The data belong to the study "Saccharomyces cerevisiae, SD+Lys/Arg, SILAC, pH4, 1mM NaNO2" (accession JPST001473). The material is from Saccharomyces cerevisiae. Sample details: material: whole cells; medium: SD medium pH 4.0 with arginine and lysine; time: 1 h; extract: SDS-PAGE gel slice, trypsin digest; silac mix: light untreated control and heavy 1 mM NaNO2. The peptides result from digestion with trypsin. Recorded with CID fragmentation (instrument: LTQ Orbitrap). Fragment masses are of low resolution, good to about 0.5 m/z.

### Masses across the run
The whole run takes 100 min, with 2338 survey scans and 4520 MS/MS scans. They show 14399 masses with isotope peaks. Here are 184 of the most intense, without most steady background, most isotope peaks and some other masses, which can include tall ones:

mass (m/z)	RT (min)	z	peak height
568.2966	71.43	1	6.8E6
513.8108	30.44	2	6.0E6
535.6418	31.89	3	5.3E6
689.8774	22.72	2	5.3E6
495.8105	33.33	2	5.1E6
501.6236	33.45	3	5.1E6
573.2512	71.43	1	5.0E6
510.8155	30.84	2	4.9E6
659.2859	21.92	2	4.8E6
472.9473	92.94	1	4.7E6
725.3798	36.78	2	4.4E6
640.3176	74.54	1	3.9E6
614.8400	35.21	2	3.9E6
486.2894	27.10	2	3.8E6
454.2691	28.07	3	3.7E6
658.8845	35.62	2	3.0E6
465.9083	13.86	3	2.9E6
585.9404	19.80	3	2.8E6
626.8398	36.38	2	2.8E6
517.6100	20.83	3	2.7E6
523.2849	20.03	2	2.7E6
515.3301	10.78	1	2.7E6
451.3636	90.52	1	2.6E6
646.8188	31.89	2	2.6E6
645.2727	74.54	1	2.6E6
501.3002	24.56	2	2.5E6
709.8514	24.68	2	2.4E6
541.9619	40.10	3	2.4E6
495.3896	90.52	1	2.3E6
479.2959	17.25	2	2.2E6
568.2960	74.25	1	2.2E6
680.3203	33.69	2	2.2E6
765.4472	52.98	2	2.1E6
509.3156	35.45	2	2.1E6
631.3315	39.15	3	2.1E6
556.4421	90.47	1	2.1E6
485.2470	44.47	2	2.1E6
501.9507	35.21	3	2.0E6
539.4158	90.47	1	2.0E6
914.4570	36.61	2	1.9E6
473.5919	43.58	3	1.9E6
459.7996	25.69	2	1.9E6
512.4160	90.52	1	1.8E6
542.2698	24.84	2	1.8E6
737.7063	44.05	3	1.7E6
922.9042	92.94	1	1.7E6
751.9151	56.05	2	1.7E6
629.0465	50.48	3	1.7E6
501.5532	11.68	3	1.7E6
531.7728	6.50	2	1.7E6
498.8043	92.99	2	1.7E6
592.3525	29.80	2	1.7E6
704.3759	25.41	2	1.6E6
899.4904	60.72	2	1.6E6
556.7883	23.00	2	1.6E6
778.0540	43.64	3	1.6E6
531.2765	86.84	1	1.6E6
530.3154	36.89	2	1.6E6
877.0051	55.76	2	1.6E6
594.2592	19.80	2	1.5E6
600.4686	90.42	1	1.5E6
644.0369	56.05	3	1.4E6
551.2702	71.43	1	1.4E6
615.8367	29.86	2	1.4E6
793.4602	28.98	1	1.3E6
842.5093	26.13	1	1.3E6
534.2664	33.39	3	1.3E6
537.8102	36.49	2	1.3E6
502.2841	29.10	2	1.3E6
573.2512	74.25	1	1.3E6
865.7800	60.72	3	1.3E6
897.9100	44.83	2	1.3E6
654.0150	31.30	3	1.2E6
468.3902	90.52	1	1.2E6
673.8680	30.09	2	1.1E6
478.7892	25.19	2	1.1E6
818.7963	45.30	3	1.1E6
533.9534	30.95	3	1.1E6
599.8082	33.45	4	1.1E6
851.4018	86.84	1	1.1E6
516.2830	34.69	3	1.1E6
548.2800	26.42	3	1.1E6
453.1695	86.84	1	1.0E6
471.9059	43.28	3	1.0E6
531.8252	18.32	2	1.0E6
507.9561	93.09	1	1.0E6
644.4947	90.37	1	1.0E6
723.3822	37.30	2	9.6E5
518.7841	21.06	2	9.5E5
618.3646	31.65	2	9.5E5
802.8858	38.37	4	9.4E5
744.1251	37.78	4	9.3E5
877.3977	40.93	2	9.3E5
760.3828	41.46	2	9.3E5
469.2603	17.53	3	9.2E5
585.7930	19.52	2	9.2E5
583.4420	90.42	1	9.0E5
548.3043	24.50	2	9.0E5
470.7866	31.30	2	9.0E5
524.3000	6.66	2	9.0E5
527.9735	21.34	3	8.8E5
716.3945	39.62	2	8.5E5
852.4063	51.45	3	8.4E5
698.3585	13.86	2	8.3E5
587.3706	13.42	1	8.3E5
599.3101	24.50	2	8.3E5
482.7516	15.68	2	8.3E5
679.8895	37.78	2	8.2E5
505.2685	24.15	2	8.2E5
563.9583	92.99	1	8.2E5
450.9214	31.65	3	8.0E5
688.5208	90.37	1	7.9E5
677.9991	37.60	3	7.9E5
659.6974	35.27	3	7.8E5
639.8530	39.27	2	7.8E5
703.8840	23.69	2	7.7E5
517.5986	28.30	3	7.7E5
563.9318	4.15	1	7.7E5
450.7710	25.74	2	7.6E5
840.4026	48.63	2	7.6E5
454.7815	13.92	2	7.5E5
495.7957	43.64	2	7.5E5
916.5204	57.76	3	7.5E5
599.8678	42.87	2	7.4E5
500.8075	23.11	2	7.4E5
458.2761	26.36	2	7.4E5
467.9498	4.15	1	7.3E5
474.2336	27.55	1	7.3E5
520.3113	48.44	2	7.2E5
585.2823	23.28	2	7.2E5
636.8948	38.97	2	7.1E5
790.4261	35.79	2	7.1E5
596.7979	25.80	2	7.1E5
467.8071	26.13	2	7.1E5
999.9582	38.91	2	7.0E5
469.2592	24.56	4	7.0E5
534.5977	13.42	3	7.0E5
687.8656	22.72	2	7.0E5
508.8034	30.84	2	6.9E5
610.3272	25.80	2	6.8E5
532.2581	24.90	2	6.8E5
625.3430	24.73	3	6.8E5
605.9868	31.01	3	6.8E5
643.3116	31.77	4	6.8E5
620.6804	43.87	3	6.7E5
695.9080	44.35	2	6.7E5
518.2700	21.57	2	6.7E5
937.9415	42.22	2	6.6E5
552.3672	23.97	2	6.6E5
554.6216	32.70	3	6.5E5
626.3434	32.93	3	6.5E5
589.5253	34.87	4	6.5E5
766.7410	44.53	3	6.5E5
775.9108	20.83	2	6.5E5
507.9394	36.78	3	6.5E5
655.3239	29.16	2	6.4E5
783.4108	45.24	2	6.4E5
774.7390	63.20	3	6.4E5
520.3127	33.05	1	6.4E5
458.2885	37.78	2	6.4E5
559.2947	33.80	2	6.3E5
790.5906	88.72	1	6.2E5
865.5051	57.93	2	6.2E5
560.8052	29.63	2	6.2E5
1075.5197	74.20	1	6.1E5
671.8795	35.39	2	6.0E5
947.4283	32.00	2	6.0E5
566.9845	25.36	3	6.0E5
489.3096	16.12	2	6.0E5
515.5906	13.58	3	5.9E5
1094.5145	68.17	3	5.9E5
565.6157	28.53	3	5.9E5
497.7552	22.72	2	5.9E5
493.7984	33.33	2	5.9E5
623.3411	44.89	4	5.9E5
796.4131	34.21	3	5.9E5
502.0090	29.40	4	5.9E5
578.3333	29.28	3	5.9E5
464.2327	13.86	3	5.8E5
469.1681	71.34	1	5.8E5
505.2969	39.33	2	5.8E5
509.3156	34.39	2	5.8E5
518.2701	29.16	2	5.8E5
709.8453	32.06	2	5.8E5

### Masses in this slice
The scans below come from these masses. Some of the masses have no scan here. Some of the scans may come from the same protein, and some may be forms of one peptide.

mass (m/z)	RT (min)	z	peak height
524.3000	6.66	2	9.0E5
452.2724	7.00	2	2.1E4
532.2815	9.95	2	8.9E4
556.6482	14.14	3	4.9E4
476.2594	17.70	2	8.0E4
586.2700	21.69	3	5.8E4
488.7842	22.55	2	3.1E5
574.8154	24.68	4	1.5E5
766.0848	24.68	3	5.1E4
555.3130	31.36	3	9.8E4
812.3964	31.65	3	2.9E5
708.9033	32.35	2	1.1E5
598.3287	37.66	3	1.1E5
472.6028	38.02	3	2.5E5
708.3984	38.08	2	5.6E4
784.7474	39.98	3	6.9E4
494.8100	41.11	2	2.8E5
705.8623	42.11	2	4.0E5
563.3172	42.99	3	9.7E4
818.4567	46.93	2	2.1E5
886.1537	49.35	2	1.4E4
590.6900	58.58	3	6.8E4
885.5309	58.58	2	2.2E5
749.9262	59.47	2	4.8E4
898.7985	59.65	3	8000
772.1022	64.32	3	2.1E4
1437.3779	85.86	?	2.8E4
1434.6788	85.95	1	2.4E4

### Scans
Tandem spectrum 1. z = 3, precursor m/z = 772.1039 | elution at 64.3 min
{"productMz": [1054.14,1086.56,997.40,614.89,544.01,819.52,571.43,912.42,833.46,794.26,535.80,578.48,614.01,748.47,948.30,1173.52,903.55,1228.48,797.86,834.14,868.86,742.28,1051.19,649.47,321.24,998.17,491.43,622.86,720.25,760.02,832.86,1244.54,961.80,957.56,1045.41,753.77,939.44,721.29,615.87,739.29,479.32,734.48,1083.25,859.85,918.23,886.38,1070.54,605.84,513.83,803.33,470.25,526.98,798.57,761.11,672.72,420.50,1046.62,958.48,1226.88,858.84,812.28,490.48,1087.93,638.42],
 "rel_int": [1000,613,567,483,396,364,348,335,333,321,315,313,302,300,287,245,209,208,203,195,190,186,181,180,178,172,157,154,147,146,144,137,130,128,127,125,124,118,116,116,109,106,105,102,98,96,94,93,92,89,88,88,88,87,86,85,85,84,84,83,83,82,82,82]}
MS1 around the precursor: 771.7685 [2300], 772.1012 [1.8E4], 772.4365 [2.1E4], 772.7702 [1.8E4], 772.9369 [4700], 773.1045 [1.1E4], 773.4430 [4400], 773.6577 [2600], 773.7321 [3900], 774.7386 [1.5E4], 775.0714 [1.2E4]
Best match: M[Oxidation]GSK[Label:2H(4)]DALAYLASPAVVAASAVLGK[Label:2H(4)] (99%)
From: Homoaconitase, mitochondrial (LYS4, P49367)
Labelled peaks: 321.24 -> y3, 479.32 -> b9^2, 491.43 -> y5, 535.80 -> b10^2, 544.01 -> y12^2, 571.43 -> b11^2, 578.48 -> y6, 605.84 -> b12-18^2, 614.89 -> b12^2, 622.86 -> y14^2, 649.47 -> y7, 720.25 -> y8, 748.47 -> b15^2, 794.26 -> b8, 797.86 -> b16^2, 819.52 -> y9, 833.46 -> b17^2, 868.86 -> b18^2, 903.55 -> b19-18^2, 912.42 -> b19^2, 948.30 -> b20^2, 957.56 -> b9, 958.48 -> b9+i, 997.40 -> b21^2, 1054.14 -> b22^2, 1070.54 -> b10, 1086.56 -> y12, 1173.52 -> y13, 1228.48 -> b12, 1244.54 -> y14

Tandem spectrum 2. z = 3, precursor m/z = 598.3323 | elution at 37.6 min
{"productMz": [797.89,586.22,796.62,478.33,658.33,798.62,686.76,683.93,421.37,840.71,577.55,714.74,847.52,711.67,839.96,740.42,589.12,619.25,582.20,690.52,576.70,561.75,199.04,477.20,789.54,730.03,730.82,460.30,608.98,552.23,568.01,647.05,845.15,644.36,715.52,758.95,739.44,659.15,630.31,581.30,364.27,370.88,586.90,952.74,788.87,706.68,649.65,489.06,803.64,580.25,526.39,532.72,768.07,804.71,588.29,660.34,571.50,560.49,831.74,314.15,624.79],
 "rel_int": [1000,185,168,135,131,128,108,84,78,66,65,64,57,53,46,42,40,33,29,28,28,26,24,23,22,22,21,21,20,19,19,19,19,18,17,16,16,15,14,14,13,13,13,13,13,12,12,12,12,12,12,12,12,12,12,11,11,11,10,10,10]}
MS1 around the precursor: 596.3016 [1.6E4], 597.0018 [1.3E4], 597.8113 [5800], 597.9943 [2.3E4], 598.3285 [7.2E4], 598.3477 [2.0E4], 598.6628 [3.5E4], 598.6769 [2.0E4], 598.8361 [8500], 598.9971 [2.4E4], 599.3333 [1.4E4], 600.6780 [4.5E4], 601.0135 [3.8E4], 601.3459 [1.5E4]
Best match: VVDLEDAVPDSK[Label:2H(4)]QLEK[Label:2H(4)] (99%)
From: Glutamate synthase [NADH] (GLT1, Q12680)
Labelled peaks: 199.04 -> b2, 421.37 -> b8^2, 619.25 -> y11^2, 683.93 -> y12^2, 797.89 -> y14^2, 847.52 -> y15^2

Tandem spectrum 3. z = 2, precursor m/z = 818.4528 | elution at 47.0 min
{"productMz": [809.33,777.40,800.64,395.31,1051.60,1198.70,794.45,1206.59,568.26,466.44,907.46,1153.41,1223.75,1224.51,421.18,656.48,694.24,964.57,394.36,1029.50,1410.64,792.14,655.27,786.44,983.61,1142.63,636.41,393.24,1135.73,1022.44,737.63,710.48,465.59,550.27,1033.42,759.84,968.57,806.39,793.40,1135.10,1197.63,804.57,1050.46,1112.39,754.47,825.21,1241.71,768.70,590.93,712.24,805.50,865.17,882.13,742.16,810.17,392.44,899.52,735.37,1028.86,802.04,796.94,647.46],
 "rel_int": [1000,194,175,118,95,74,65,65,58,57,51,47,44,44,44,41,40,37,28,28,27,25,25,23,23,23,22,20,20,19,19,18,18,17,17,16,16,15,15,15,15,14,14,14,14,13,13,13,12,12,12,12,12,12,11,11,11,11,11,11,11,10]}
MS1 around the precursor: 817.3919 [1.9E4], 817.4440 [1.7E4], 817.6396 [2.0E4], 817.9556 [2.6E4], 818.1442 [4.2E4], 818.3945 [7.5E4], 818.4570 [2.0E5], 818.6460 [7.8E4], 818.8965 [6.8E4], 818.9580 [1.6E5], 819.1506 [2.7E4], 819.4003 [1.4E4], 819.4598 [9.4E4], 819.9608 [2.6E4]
Best match: QPVIM[Oxidation]SGLGTGLAPFK[Label:2H(4)] (99%)
From: Sulfite reductase [NADPH] flavoprotein component (MET10, P39692)
Labelled peaks: 395.31 -> y3, 421.18 -> b4-17, 466.44 -> y4, 568.26 -> b5-17, 636.41 -> y6, 655.27 -> b6-17, 656.48 -> y13^2, 777.40 -> y8-17, 794.45 -> y8, 809.33 -> prec-18^2, 907.46 -> y9, 964.57 -> y10, 983.61 -> b10-17, 1029.50 -> a11, 1051.60 -> y11, 1142.63 -> a12, 1198.70 -> y12, 1223.75 -> b13-18, 1410.64 -> y14

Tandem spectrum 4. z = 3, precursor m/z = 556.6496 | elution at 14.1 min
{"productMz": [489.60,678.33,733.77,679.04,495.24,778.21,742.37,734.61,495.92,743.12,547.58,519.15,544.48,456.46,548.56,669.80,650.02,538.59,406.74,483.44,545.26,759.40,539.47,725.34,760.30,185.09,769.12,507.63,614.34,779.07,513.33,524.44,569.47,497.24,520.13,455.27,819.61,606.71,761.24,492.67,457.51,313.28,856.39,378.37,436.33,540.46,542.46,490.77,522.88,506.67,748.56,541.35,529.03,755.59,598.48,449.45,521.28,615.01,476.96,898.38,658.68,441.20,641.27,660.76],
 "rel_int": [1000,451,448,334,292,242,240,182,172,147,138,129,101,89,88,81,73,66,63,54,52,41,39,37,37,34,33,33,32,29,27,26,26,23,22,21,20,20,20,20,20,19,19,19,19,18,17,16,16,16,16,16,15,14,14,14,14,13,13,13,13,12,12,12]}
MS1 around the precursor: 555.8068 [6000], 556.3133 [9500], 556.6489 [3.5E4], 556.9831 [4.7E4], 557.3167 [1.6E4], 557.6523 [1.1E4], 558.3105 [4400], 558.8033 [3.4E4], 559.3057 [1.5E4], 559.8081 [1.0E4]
Best match: IAQGAK[Label:2H(4)]PGEGGELPAHK[Label:2H(4)] (99%)
From: Glutamate synthase [NADH] (GLT1, Q12680)
Labelled peaks: 185.09 -> b2, 406.74 -> y8^2, 456.46 -> y4, 457.51 -> y4+i, 495.24 -> y15^3, 519.15 -> y16^3, 569.47 -> y5, 614.34 -> y12^2, 650.02 -> y13^2, 669.80 -> y14-18^2 or y14-17^2, 678.33 -> y14^2, 742.37 -> y15^2, 759.40 -> b16^2, 778.21 -> y16^2

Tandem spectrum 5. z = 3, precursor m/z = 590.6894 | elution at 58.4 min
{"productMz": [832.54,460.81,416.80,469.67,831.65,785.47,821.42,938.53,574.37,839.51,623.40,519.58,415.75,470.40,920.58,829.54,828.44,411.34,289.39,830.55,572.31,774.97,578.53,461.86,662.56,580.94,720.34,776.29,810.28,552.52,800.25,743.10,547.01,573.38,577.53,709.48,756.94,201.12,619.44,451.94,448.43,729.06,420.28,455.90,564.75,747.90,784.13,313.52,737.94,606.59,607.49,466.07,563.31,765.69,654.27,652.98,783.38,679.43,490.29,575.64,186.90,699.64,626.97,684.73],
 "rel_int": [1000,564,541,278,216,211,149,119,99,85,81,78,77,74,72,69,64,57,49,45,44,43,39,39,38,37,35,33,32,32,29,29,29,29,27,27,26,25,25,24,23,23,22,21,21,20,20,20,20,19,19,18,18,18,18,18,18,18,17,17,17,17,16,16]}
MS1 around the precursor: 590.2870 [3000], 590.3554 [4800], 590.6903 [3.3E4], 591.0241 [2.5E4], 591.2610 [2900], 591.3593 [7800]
Best match: TVLPLVESVPEASILAK[Label:2H(4)] (99%)
From: Sulfite reductase [NADPH] flavoprotein component (MET10, P39692)
Labelled peaks: 201.12 -> b2, 416.80 -> y8^2, 420.28 -> b8^2, 448.43 -> y4, 460.81 -> b9-18^2, 469.67 -> b9^2, 574.37 -> y11^2, 623.40 -> b6, 729.06 -> y14^2, 774.97 -> b15^2, 785.47 -> y15^2, 821.42 -> b8-18, 832.54 -> y8, 839.51 -> b8, 920.58 -> b9-18, 938.53 -> b9

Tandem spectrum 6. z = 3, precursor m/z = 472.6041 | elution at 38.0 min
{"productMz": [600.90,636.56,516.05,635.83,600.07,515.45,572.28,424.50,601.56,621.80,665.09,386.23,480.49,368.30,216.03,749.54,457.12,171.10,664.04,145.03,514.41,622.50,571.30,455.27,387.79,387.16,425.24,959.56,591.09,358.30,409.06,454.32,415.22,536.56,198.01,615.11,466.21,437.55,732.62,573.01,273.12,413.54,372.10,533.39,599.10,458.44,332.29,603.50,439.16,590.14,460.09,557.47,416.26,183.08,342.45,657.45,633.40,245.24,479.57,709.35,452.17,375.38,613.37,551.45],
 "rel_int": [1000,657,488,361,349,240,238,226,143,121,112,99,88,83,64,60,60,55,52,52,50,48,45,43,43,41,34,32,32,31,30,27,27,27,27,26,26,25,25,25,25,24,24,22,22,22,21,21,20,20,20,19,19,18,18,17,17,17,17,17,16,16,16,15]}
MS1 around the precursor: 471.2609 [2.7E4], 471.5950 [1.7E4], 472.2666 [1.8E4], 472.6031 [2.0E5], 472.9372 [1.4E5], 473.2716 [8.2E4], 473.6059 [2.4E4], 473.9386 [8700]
Best match: SGAGLAPLGFSHGLK[Label:2H(4)] (99%)
From: Sulfite reductase [NADPH] flavoprotein component (MET10, P39692)
Labelled peaks: 145.03 -> b2, 198.01 -> b3-18, 216.03 -> b3, 273.12 -> b4, 368.30 -> b5-18, 386.23 -> b5, 457.12 -> b6, 458.44 -> y4, 480.49 -> y9^2, 516.05 -> y10^2, 572.28 -> y11^2, 600.90 -> y12^2, 636.56 -> y13^2, 665.09 -> y14^2, 749.54 -> y7, 959.56 -> y9

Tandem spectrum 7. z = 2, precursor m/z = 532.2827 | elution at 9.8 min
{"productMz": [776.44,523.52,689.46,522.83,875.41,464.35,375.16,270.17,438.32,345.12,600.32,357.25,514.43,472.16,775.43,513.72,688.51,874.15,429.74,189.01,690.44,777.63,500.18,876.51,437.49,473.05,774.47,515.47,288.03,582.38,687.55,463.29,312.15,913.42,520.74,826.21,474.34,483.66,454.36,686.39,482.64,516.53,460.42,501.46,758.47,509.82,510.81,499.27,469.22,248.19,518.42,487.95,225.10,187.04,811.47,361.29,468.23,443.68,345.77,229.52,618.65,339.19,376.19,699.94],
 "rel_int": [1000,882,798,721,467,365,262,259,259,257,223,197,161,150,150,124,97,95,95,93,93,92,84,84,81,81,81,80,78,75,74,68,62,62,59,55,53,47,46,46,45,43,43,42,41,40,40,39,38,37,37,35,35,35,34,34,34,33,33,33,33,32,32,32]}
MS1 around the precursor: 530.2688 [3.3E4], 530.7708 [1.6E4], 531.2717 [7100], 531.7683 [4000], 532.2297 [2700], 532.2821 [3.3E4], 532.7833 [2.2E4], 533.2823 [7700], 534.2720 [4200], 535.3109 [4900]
Best match: STVSPQPESK[Label:2H(4)] (99%)
From: Eukaryotic initiation factor 4F subunit p150 (TIF4631, P39935)
Labelled peaks: 189.01 -> b2, 270.17 -> b3-18, 345.12 -> y6^2, 357.25 -> b4-18, 375.16 -> b4, 376.19 -> b4+i, 438.32 -> y8^2, 454.36 -> b5-18, 464.35 -> y4, 472.16 -> b5, 523.52 -> prec-18^2, 582.38 -> b6-18, 600.32 -> b6, 689.46 -> y6, 690.44 -> y6+i, 758.47 -> y7-18, 776.44 -> y7, 777.63 -> y7+i, 875.41 -> y8, 876.51 -> y8+i, 913.42 -> b9

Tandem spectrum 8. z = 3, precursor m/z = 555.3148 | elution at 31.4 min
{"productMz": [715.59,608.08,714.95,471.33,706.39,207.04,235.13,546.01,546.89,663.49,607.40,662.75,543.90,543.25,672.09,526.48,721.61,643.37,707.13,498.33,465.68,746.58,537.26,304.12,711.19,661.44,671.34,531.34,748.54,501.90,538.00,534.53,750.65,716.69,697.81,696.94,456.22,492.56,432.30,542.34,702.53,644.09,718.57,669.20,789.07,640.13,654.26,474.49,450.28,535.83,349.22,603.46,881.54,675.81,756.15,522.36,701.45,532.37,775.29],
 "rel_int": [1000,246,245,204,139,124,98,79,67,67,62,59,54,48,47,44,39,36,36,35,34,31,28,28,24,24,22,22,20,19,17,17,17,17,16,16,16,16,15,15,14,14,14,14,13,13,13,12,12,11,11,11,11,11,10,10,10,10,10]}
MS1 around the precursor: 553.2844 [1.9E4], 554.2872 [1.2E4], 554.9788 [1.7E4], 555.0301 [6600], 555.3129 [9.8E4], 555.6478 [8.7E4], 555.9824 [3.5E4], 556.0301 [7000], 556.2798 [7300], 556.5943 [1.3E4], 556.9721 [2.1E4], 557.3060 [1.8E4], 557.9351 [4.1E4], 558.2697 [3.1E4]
Best match: SFSQPDLLHQDLK[Label:2H(4)]K[Label:2H(4)] (99%)
From: Sulfite reductase [NADPH] flavoprotein component (MET10, P39692)
Labelled peaks: 207.04 -> a2, 235.13 -> b2, 304.12 -> b3-18, 471.33 -> y12-18^3, 526.48 -> y13^3, 608.08 -> y10^2, 672.09 -> y11^2, 706.39 -> y12-18^2, 715.59 -> y12^2

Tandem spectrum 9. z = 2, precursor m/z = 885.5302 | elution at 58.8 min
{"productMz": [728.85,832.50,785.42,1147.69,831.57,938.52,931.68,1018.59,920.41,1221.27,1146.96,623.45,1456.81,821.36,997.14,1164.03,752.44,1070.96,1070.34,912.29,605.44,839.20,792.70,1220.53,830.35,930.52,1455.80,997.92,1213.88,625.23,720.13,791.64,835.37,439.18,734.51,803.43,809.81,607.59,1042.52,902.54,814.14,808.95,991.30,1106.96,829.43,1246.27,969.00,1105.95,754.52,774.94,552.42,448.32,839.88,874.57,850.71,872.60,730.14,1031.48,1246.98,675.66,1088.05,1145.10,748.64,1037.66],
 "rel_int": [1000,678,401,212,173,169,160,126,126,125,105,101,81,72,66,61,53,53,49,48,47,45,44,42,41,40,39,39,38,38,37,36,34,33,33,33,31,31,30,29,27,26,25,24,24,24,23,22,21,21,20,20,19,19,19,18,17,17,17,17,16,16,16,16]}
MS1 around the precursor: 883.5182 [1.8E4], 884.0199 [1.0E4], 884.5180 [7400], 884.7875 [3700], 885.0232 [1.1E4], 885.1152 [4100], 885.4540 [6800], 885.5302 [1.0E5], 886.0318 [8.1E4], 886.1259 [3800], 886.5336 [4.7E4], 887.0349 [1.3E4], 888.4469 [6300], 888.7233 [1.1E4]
Same neutral mass as scan 5, at another charge and at about the same time. Shared peaks include that scan's b6, b9, y4, y8, y14^2 and y15^2.
Best match: TVLPLVESVPEASILAK[Label:2H(4)] (99%)
From: Sulfite reductase [NADPH] flavoprotein component (MET10, P39692)
Labelled peaks: 448.32 -> y4, 605.44 -> b6-18, 623.45 -> b6, 728.85 -> y14^2, 734.51 -> b7-18, 752.44 -> b7, 785.42 -> y15^2, 821.36 -> b8-18, 832.50 -> y8, 920.41 -> b9-18, 931.68 -> y9, 938.52 -> b9, 1018.59 -> y10, 1147.69 -> y11, 1456.81 -> y14

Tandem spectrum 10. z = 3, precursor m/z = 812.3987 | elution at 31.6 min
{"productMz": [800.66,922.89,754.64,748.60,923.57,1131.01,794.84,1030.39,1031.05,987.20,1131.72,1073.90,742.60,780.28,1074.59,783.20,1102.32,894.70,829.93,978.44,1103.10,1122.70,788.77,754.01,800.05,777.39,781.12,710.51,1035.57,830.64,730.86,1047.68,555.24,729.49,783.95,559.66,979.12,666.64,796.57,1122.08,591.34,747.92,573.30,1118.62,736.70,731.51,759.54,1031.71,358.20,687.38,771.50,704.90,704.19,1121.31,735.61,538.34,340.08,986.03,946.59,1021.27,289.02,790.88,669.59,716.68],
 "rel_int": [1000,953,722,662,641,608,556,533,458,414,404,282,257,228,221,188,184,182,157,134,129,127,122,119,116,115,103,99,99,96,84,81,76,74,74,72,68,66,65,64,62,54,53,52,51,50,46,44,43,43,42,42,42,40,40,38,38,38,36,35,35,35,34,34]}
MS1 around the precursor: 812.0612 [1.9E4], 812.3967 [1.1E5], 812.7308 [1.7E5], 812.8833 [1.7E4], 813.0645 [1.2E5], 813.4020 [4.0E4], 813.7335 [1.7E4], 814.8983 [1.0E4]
Best match: SSGGSSQGEVVENVTANYAEDAK[Label:2H(4)]K[Label:2H(4)] (99%)
From: L-2-aminoadipate reductase (LYS2, P07702)
Labelled peaks: 289.02 -> b4, 358.20 -> b5-18, 573.30 -> b7-18, 591.34 -> b7, 666.64 -> y12^2, 669.59 -> y6, 730.86 -> y13^2, 754.64 -> y22^3, 777.39 -> b9, 780.28 -> y14^2, 829.93 -> y15^2, 894.70 -> y16^2, 922.89 -> y17^2, 946.59 -> y8, 987.20 -> y18^2, 1030.39 -> y19^2, 1073.90 -> y20^2, 1102.32 -> y21^2, 1118.62 -> y10, 1131.01 -> y22^2

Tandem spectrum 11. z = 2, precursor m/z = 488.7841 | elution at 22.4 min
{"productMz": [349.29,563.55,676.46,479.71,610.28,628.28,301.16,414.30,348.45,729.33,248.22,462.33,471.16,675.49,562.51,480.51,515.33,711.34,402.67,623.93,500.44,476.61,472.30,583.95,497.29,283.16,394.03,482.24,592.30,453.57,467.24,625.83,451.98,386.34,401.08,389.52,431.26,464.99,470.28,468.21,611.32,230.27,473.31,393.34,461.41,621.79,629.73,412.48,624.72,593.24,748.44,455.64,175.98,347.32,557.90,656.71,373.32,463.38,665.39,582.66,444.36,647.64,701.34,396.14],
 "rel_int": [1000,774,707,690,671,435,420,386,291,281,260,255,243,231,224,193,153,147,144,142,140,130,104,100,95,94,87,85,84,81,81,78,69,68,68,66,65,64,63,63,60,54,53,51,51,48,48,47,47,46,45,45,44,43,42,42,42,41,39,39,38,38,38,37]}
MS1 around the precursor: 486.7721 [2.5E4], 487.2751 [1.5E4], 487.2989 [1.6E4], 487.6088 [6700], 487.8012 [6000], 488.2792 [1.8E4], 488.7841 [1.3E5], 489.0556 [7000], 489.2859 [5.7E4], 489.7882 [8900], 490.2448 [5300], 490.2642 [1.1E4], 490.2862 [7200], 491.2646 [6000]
Best match: DGQITITPK[Label:2H(4)] (99%)
From: Valine--tRNA ligase, mitochondrial (VAS1, P07806)
Labelled peaks: 230.27 -> y2-18, 248.22 -> y2, 283.16 -> b3-18, 301.16 -> b3, 349.29 -> y3, 396.14 -> b4-18, 414.30 -> b4, 431.26 -> y8^2, 444.36 -> y4-18, 462.33 -> y4, 463.38 -> y4+i, 479.71 -> prec-18^2, 497.29 -> b5-18, 515.33 -> b5, 563.55 -> y5, 610.28 -> b6-18, 628.28 -> b6, 676.46 -> y6, 711.34 -> b7-18, 729.33 -> b7

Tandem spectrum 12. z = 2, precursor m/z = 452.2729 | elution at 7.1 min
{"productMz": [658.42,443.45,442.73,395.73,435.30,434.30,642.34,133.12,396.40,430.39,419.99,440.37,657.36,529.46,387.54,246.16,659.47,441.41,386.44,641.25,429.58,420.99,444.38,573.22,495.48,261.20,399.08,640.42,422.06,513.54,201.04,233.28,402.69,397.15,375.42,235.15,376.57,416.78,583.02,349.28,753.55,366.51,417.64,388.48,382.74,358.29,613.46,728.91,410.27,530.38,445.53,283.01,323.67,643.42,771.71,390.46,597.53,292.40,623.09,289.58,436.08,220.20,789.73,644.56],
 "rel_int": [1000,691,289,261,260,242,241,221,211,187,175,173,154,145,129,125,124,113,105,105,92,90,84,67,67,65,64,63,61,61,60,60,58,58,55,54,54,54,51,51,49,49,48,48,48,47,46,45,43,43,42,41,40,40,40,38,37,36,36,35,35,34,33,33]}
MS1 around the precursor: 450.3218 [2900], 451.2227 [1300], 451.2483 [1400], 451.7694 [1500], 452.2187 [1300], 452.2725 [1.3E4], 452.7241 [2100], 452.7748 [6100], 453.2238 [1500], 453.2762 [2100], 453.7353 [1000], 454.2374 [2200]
Best match: K[Label:2H(4)]LESQYK[Label:2H(4)] (98%)
From: E3 ubiquitin-protein ligase listerin (RKR1, Q04781)
Labelled peaks: 133.12 -> y1-18, 246.16 -> b2, 358.29 -> b3-17, 375.42 -> b3, 386.44 -> y6^2, 443.45 -> prec-18^2, 529.46 -> y4, 530.38 -> y4+i, 640.42 -> y5-18, 658.42 -> y5, 659.47 -> y5+i

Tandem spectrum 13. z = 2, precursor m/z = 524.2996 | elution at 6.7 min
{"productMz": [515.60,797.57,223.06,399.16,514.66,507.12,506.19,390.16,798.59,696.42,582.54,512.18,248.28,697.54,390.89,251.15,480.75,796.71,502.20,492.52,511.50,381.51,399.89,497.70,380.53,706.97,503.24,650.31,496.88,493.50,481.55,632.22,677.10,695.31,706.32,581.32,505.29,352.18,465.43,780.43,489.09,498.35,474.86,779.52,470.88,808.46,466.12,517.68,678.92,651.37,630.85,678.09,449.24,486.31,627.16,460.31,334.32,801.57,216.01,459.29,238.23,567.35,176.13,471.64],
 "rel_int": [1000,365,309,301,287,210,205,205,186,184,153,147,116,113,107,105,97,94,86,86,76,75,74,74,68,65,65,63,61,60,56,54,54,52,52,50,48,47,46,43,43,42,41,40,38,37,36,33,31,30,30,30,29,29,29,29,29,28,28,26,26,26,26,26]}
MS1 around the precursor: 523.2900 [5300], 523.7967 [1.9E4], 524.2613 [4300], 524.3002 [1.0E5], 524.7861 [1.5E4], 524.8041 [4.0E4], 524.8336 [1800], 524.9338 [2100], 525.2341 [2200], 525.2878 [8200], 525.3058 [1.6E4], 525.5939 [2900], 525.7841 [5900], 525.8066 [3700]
Best match: SYTNTTK[Label:2H(4)]PK[Label:2H(4)] (99%)
From: Transposon Ty1-DR6 Gag polyprotein (TY1A-DR6, P0CX70) (or a close relative)
Labelled peaks: 223.06 -> a2, 248.28 -> y2, 251.15 -> b2, 352.18 -> b3, 399.16 -> y7^2, 449.24 -> b4-17, 515.60 -> prec-18^2, 567.35 -> b5, 582.54 -> y5, 650.31 -> b6-18, 696.42 -> y6, 779.52 -> y7-18, 797.57 -> y7, 798.59 -> y7+i

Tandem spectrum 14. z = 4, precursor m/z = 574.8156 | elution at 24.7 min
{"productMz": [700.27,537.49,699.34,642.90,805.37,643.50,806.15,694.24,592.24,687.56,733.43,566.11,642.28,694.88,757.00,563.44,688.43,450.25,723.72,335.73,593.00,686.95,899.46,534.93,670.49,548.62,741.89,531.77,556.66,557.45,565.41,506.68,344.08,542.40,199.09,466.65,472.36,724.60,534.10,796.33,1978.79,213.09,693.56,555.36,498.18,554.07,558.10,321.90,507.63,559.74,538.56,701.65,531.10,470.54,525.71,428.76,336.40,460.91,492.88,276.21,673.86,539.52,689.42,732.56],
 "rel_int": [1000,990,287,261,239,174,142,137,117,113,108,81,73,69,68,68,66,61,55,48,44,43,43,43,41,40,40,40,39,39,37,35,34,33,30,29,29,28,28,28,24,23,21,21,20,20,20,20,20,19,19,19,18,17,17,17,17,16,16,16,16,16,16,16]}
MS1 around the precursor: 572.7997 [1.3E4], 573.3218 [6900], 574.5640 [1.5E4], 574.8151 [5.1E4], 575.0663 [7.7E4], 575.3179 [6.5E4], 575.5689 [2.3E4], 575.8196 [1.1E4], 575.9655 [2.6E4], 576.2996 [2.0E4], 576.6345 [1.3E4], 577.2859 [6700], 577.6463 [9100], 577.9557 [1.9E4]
Best match: VVK[Label:2H(4)]ELNPDITDETNEGK[Label:2H(4)]TGPK[Label:2H(4)] (99%)
From: Eukaryotic initiation factor 4F subunit p150 (TIF4631, P39935)
Labelled peaks: 199.09 -> b2, 344.08 -> b6^2, 450.25 -> b8^2, 466.65 -> y13^3, 506.68 -> b9^2, 534.93 -> y10^2, 537.49 -> y15^3, 555.36 -> b5-18, 592.24 -> y11^2, 642.90 -> y12^2, 687.56 -> b6, 688.43 -> b6+i, 694.24 -> y19-18^3, 699.34 -> y13^2, 700.27 -> y19^3, 733.43 -> y20^3, 757.00 -> y14^2, 796.33 -> y15-18^2, 805.37 -> y15^2, 899.46 -> b8

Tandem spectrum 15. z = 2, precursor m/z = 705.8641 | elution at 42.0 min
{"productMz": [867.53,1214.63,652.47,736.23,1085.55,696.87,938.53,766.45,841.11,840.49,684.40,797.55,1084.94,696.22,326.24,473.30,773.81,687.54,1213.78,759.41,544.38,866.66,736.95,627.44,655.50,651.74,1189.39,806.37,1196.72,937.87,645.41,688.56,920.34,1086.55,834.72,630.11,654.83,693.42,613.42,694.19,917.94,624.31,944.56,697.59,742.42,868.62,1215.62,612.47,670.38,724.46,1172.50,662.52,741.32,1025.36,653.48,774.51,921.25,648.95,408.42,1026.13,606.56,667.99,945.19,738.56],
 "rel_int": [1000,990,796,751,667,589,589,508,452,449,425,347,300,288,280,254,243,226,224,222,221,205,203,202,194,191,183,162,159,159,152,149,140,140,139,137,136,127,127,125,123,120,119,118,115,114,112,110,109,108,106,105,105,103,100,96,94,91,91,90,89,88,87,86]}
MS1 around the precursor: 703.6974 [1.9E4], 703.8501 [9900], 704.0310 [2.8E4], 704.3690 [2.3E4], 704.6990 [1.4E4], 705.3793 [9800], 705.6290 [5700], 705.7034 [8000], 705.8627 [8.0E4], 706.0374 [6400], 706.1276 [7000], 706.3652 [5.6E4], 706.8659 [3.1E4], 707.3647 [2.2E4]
Best match: PVEFATNPFGEAK[Label:2H(4)] (99%)
From: Sulfite reductase [NADPH] flavoprotein component (MET10, P39692)
Labelled peaks: 326.24 -> b3, 408.42 -> y4, 473.30 -> b4, 544.38 -> b5, 627.44 -> b6-18, 645.41 -> b6, 652.47 -> y6, 653.48 -> y6+i, 696.87 -> prec-18^2, 741.32 -> b7-18, 742.42 -> b7-17, 759.41 -> b7, 766.45 -> y7, 867.53 -> y8, 868.62 -> y8+i, 938.53 -> y9, 1085.55 -> y10, 1086.55 -> y10+i, 1214.63 -> y11, 1215.62 -> y11+i

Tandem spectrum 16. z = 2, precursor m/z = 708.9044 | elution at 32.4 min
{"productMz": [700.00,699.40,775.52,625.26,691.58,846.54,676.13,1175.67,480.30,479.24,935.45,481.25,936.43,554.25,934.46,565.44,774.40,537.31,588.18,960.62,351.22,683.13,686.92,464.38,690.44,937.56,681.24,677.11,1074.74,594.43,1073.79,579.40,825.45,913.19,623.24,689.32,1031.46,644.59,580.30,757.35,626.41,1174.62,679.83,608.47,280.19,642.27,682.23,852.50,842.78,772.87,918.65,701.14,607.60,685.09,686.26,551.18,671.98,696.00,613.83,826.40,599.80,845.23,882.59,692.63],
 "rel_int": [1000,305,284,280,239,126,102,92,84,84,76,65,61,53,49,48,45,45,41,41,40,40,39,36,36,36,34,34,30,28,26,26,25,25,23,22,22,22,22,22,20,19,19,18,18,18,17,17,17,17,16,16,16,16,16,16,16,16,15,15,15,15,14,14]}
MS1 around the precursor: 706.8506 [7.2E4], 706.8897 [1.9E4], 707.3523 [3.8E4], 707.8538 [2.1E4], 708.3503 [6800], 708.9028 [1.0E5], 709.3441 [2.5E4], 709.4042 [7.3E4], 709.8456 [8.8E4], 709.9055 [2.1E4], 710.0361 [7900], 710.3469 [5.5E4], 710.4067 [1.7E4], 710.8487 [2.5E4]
Best match: QITNNAPLTLAEK[Label:2H(4)] (99%)
From: Homocitrate dehydratase, mitochondrial (ACO2, P39533)
Labelled peaks: 280.19 -> y2, 351.22 -> y3, 464.38 -> y4, 554.25 -> b5-17, 565.44 -> y5, 625.26 -> b6-17, 626.41 -> b6-17+i, 700.00 -> prec-18^2, 775.52 -> y7, 846.54 -> y8, 852.50 -> b8, 935.45 -> b9-18, 960.62 -> y9, 1074.74 -> y10, 1175.67 -> y11

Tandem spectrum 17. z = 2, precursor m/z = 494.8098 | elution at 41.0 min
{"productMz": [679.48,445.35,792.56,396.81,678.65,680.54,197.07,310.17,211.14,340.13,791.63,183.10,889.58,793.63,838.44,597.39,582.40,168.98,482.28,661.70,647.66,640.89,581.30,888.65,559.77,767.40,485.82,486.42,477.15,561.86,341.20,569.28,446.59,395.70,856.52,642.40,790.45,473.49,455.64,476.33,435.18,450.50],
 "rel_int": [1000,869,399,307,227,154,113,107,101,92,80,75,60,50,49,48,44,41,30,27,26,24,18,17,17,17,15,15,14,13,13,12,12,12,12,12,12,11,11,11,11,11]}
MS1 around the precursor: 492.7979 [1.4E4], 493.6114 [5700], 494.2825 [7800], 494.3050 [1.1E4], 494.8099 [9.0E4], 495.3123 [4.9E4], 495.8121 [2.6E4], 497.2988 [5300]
Best match: VPLPFNVAK[Label:2H(4)] (99%)
From: Sulfite reductase [NADPH] flavoprotein component (MET10, P39692)
Labelled peaks: 197.07 -> b2, 310.17 -> b3, 340.13 -> y6^2, 396.81 -> y7^2, 445.35 -> y8^2, 582.40 -> y5, 679.48 -> y6, 680.54 -> y6+i, 792.56 -> y7, 793.63 -> y7+i, 838.44 -> b8, 889.58 -> y8

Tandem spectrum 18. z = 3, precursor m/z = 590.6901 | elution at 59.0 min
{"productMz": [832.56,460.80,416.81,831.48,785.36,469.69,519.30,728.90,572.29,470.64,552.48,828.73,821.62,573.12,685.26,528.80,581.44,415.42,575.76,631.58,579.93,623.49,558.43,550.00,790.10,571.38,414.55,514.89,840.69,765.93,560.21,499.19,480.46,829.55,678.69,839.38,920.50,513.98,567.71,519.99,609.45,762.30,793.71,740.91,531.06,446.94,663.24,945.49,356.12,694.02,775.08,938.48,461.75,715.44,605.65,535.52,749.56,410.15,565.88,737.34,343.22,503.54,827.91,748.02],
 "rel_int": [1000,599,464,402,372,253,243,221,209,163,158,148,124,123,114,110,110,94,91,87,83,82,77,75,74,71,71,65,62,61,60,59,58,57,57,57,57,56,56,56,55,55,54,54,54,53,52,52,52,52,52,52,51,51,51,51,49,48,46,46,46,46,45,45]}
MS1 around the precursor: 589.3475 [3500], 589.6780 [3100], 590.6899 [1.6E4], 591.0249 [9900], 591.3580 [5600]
Same precursor as scan 5. Recurring here: scan 5's b6, b8, b9, b9^2, y8, y8^2, y14^2 and y15^2.
Best match: TVLPLVESVPEASILAK[Label:2H(4)] (85%)
From: Sulfite reductase [NADPH] flavoprotein component (MET10, P39692)
Labelled peaks: 416.81 -> y8^2, 460.80 -> b9-18^2, 469.69 -> b9^2, 535.52 -> y5, 623.49 -> b6, 728.90 -> y14^2, 785.36 -> y15^2, 832.56 -> y8, 839.38 -> b8, 938.48 -> b9

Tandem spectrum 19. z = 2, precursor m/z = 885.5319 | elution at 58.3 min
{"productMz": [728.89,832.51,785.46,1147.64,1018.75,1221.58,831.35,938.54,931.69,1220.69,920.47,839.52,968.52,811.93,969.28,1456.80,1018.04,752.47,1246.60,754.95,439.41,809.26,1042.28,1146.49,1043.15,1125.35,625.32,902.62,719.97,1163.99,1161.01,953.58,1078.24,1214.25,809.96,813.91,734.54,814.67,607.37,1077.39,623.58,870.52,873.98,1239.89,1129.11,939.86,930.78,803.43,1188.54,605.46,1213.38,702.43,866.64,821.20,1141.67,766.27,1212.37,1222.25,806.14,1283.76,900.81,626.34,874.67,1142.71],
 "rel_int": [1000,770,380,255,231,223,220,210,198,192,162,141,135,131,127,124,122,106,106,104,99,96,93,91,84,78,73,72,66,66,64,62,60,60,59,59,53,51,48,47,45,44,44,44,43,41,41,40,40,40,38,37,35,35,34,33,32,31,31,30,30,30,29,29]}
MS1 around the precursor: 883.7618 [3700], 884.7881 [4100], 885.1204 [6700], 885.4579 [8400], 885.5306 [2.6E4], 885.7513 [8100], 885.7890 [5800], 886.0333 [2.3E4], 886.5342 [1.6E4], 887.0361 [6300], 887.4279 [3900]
The same neutral mass as scan 18, in a different charge state. Shared peaks include that scan's b8, b9, y8, y14^2 and y15^2.
Best match: TVLPLVESVPEASILAK[Label:2H(4)] (90%)
From: Sulfite reductase [NADPH] flavoprotein component (MET10, P39692)
Labelled peaks: 605.46 -> b6-18, 728.89 -> y14^2, 734.54 -> b7-18, 752.47 -> b7, 785.46 -> y15^2, 832.51 -> y8, 839.52 -> b8, 920.47 -> b9-18, 931.69 -> y9, 938.54 -> b9, 1018.75 -> y10, 1147.64 -> y11, 1246.60 -> y12, 1456.80 -> y14

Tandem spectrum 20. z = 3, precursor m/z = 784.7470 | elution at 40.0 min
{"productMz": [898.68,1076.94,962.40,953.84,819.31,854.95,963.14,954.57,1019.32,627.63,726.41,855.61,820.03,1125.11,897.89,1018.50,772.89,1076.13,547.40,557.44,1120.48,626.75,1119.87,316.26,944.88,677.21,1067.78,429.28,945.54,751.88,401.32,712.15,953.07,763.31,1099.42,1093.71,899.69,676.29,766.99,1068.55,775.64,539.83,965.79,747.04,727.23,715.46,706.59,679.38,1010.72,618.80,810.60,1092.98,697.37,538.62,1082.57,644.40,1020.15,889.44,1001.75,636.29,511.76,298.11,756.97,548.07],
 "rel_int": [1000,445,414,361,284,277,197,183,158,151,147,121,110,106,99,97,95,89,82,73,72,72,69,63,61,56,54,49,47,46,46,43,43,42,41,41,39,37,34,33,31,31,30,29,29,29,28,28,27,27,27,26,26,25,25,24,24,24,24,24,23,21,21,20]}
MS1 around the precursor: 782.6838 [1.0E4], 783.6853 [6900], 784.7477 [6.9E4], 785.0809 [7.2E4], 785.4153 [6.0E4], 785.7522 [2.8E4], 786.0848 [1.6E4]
Best match: LSDLQSAADVVC[Carbamidomethyl]PTGDLNK[Label:2H(4)]VNK[Label:2H(4)] (99%)
From: Homoaconitase, mitochondrial (LYS4, P49367)
Labelled peaks: 298.11 -> b3-18, 316.26 -> b3, 429.28 -> b4, 547.40 -> y10^2, 557.44 -> b5, 627.63 -> y11^2, 644.40 -> b6, 697.37 -> b7-18, 715.46 -> b7, 726.41 -> y13^2, 819.31 -> y15^2, 854.95 -> y16^2, 898.68 -> y17^2, 962.40 -> y18^2, 1019.32 -> y19^2, 1076.94 -> y20^2, 1093.71 -> y10, 1099.42 -> b11

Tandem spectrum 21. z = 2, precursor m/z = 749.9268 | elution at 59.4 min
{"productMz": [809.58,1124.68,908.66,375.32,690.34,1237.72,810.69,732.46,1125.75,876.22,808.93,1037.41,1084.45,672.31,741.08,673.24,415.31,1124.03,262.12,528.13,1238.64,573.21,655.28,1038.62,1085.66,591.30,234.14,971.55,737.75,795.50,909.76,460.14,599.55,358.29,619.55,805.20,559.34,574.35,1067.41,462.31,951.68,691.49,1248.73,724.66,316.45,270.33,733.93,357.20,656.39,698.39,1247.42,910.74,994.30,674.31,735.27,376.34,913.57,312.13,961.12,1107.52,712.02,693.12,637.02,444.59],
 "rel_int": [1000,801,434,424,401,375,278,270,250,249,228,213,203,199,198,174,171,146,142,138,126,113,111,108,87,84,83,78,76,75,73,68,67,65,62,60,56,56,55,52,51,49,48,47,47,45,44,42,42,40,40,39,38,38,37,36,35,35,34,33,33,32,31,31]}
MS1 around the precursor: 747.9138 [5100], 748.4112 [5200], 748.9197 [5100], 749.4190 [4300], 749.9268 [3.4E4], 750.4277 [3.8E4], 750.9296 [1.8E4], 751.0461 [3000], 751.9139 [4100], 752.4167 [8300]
Best match: NFLSEVPLALYTK[Label:2H(4)] (99%)
From: Sulfite reductase [NADPH] flavoprotein component (MET10, P39692)
Labelled peaks: 234.14 -> a2 or y2-18, 262.12 -> b2, 357.20 -> b3-18, 358.29 -> b3-17, 375.32 -> b3, 376.34 -> b3+i, 415.31 -> y3, 462.31 -> b4, 528.13 -> y4, 573.21 -> b5-18, 591.30 -> b5, 599.55 -> y5, 619.55 -> y11^2, 672.31 -> b6-18, 690.34 -> b6, 691.49 -> b6+i, 693.12 -> y12^2, 741.08 -> prec-18^2, 809.58 -> y7, 810.69 -> y7+i, 908.66 -> y8, 909.76 -> y8+i, 971.55 -> b9, 1037.41 -> y9, 1084.45 -> b10, 1124.68 -> y10, 1125.75 -> y10+i, 1237.72 -> y11, 1238.64 -> y11+i

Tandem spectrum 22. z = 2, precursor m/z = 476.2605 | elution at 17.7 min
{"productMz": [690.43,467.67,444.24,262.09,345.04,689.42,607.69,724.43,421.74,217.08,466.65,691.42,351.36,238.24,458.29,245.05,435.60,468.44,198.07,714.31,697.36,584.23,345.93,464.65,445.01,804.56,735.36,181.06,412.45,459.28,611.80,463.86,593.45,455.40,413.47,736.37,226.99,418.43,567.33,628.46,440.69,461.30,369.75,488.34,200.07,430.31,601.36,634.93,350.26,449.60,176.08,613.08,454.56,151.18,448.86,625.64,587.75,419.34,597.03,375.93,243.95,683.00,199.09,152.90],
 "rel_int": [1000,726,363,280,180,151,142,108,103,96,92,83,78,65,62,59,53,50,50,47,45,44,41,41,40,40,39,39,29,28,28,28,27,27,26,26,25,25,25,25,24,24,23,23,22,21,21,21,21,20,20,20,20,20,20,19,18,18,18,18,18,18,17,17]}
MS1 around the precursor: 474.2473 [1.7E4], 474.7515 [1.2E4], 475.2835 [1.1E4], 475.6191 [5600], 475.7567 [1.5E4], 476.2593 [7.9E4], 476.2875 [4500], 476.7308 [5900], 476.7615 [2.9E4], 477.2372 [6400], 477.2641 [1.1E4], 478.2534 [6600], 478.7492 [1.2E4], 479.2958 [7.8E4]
Best match: M[Oxidation]NPEIISK[Label:2H(4)] (99%)
From: Transcription elongation factor SPT5 (SPT5, P27692)
Labelled peaks: 151.18 -> y1, 238.24 -> y2, 245.05 -> b2-17, 262.09 -> b2, 351.36 -> y3, 467.67 -> prec-18^2, 488.34 -> b4, 584.23 -> b5-17, 593.45 -> y5, 601.36 -> b5, 690.43 -> y6, 691.42 -> y6+i, 697.36 -> b6-17, 714.31 -> b6, 804.56 -> y7

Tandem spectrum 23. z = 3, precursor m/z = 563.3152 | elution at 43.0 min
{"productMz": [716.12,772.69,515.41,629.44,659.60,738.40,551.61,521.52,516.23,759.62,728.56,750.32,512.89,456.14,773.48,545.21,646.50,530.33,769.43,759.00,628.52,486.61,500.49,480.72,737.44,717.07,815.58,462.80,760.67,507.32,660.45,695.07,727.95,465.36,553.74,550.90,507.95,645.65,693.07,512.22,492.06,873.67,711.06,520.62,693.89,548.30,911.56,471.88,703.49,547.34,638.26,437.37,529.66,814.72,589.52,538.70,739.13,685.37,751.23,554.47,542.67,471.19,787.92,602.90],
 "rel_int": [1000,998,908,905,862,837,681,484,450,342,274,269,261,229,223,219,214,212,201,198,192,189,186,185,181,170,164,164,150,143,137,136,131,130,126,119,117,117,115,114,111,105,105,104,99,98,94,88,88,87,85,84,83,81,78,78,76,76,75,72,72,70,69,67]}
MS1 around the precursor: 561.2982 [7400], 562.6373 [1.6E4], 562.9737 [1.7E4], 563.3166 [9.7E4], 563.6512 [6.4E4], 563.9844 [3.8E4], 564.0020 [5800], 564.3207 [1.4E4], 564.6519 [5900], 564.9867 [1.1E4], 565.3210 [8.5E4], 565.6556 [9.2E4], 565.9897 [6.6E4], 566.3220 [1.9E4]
Best match: AVK[Label:2H(4)]DLDLNSVESYVK[Label:2H(4)] (99%)
From: Sulfite reductase [NADPH] flavoprotein component (MET10, P39692)
Labelled peaks: 437.37 -> b8^2, 465.36 -> y8^2, 500.49 -> y4, 530.33 -> b10^2, 628.52 -> b6-18, 629.44 -> y5, 646.50 -> b6, 728.56 -> y6, 759.62 -> b7 or y13^2, 769.43 -> b14^2, 815.58 -> y7, 873.67 -> b8

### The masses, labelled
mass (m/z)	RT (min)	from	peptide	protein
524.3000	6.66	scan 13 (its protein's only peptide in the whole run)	SYTNTTK[Label:2H(4)]PK[Label:2H(4)]	TY1A-DR6 (or a close relative) (rests on one peptide)
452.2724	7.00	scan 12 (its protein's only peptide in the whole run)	K[Label:2H(4)]LESQYK[Label:2H(4)]	RKR1 (rests on one peptide)
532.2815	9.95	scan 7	STVSPQPESK[Label:2H(4)]	TIF4631
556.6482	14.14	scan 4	IAQGAK[Label:2H(4)]PGEGGELPAHK[Label:2H(4)]	GLT1
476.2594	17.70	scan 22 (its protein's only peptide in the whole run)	M[Oxidation]NPEIISK[Label:2H(4)]	SPT5 (rests on one peptide)
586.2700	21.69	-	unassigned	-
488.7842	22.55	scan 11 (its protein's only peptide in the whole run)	DGQITITPK[Label:2H(4)]	VAS1 (rests on one peptide)
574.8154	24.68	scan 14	VVK[Label:2H(4)]ELNPDITDETNEGK[Label:2H(4)]TGPK[Label:2H(4)]	TIF4631
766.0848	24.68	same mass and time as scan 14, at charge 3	VVK[Label:2H(4)]ELNPDITDETNEGK[Label:2H(4)]TGPK[Label:2H(4)]	TIF4631
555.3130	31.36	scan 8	SFSQPDLLHQDLK[Label:2H(4)]K[Label:2H(4)]	MET10
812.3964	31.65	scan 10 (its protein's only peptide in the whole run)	SSGGSSQGEVVENVTANYAEDAK[Label:2H(4)]K[Label:2H(4)]	LYS2 (rests on one peptide)
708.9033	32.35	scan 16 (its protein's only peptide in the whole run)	QITNNAPLTLAEK[Label:2H(4)]	ACO2 (rests on one peptide)
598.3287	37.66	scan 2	VVDLEDAVPDSK[Label:2H(4)]QLEK[Label:2H(4)]	GLT1
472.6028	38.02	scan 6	SGAGLAPLGFSHGLK[Label:2H(4)]	MET10
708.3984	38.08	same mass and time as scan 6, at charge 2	SGAGLAPLGFSHGLK[Label:2H(4)]	MET10
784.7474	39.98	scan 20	LSDLQSAADVVC[Carbamidomethyl]PTGDLNK[Label:2H(4)]VNK[Label:2H(4)]	LYS4
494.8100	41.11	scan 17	VPLPFNVAK[Label:2H(4)]	MET10
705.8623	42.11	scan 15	PVEFATNPFGEAK[Label:2H(4)]	MET10
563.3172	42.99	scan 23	AVK[Label:2H(4)]DLDLNSVESYVK[Label:2H(4)]	MET10
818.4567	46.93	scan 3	QPVIM[Oxidation]SGLGTGLAPFK[Label:2H(4)]	MET10
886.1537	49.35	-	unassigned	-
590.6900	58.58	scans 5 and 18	TVLPLVESVPEASILAK[Label:2H(4)]	MET10
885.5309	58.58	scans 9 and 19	TVLPLVESVPEASILAK[Label:2H(4)]	MET10
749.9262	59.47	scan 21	NFLSEVPLALYTK[Label:2H(4)]	MET10
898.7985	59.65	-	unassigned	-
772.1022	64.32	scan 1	M[Oxidation]GSK[Label:2H(4)]DALAYLASPAVVAASAVLGK[Label:2H(4)]	LYS4
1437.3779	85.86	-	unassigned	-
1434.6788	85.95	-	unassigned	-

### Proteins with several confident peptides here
- Scans 1 and 20: 2 peptides of Homoaconitase, mitochondrial (LYS4, P49367). These scans cover residues 345-366 and 436-459 of its 693 residues.
- Scans 2 and 4: 2 peptides of Glutamate synthase [NADH] (GLT1, Q12680). These scans cover residues 1015-1031 and 1618-1633 of its 2145 residues.
- Scans 3, 5, 6, 8, 9, 15, 17, 18, 19, 21 and 23: 8 peptides of Sulfite reductase [NADPH] flavoprotein component (MET10, P39692). These scans cover residues 2-14, 45-58, 80-94, 196-212, 282-290, 470-484, 566-578 and 883-898 of its 1035 residues.
- Scans 7 and 14: 2 peptides of Eukaryotic initiation factor 4F subunit p150 (TIF4631, P39935). These scans cover residues 160-169 and 673-693 of its 952 residues.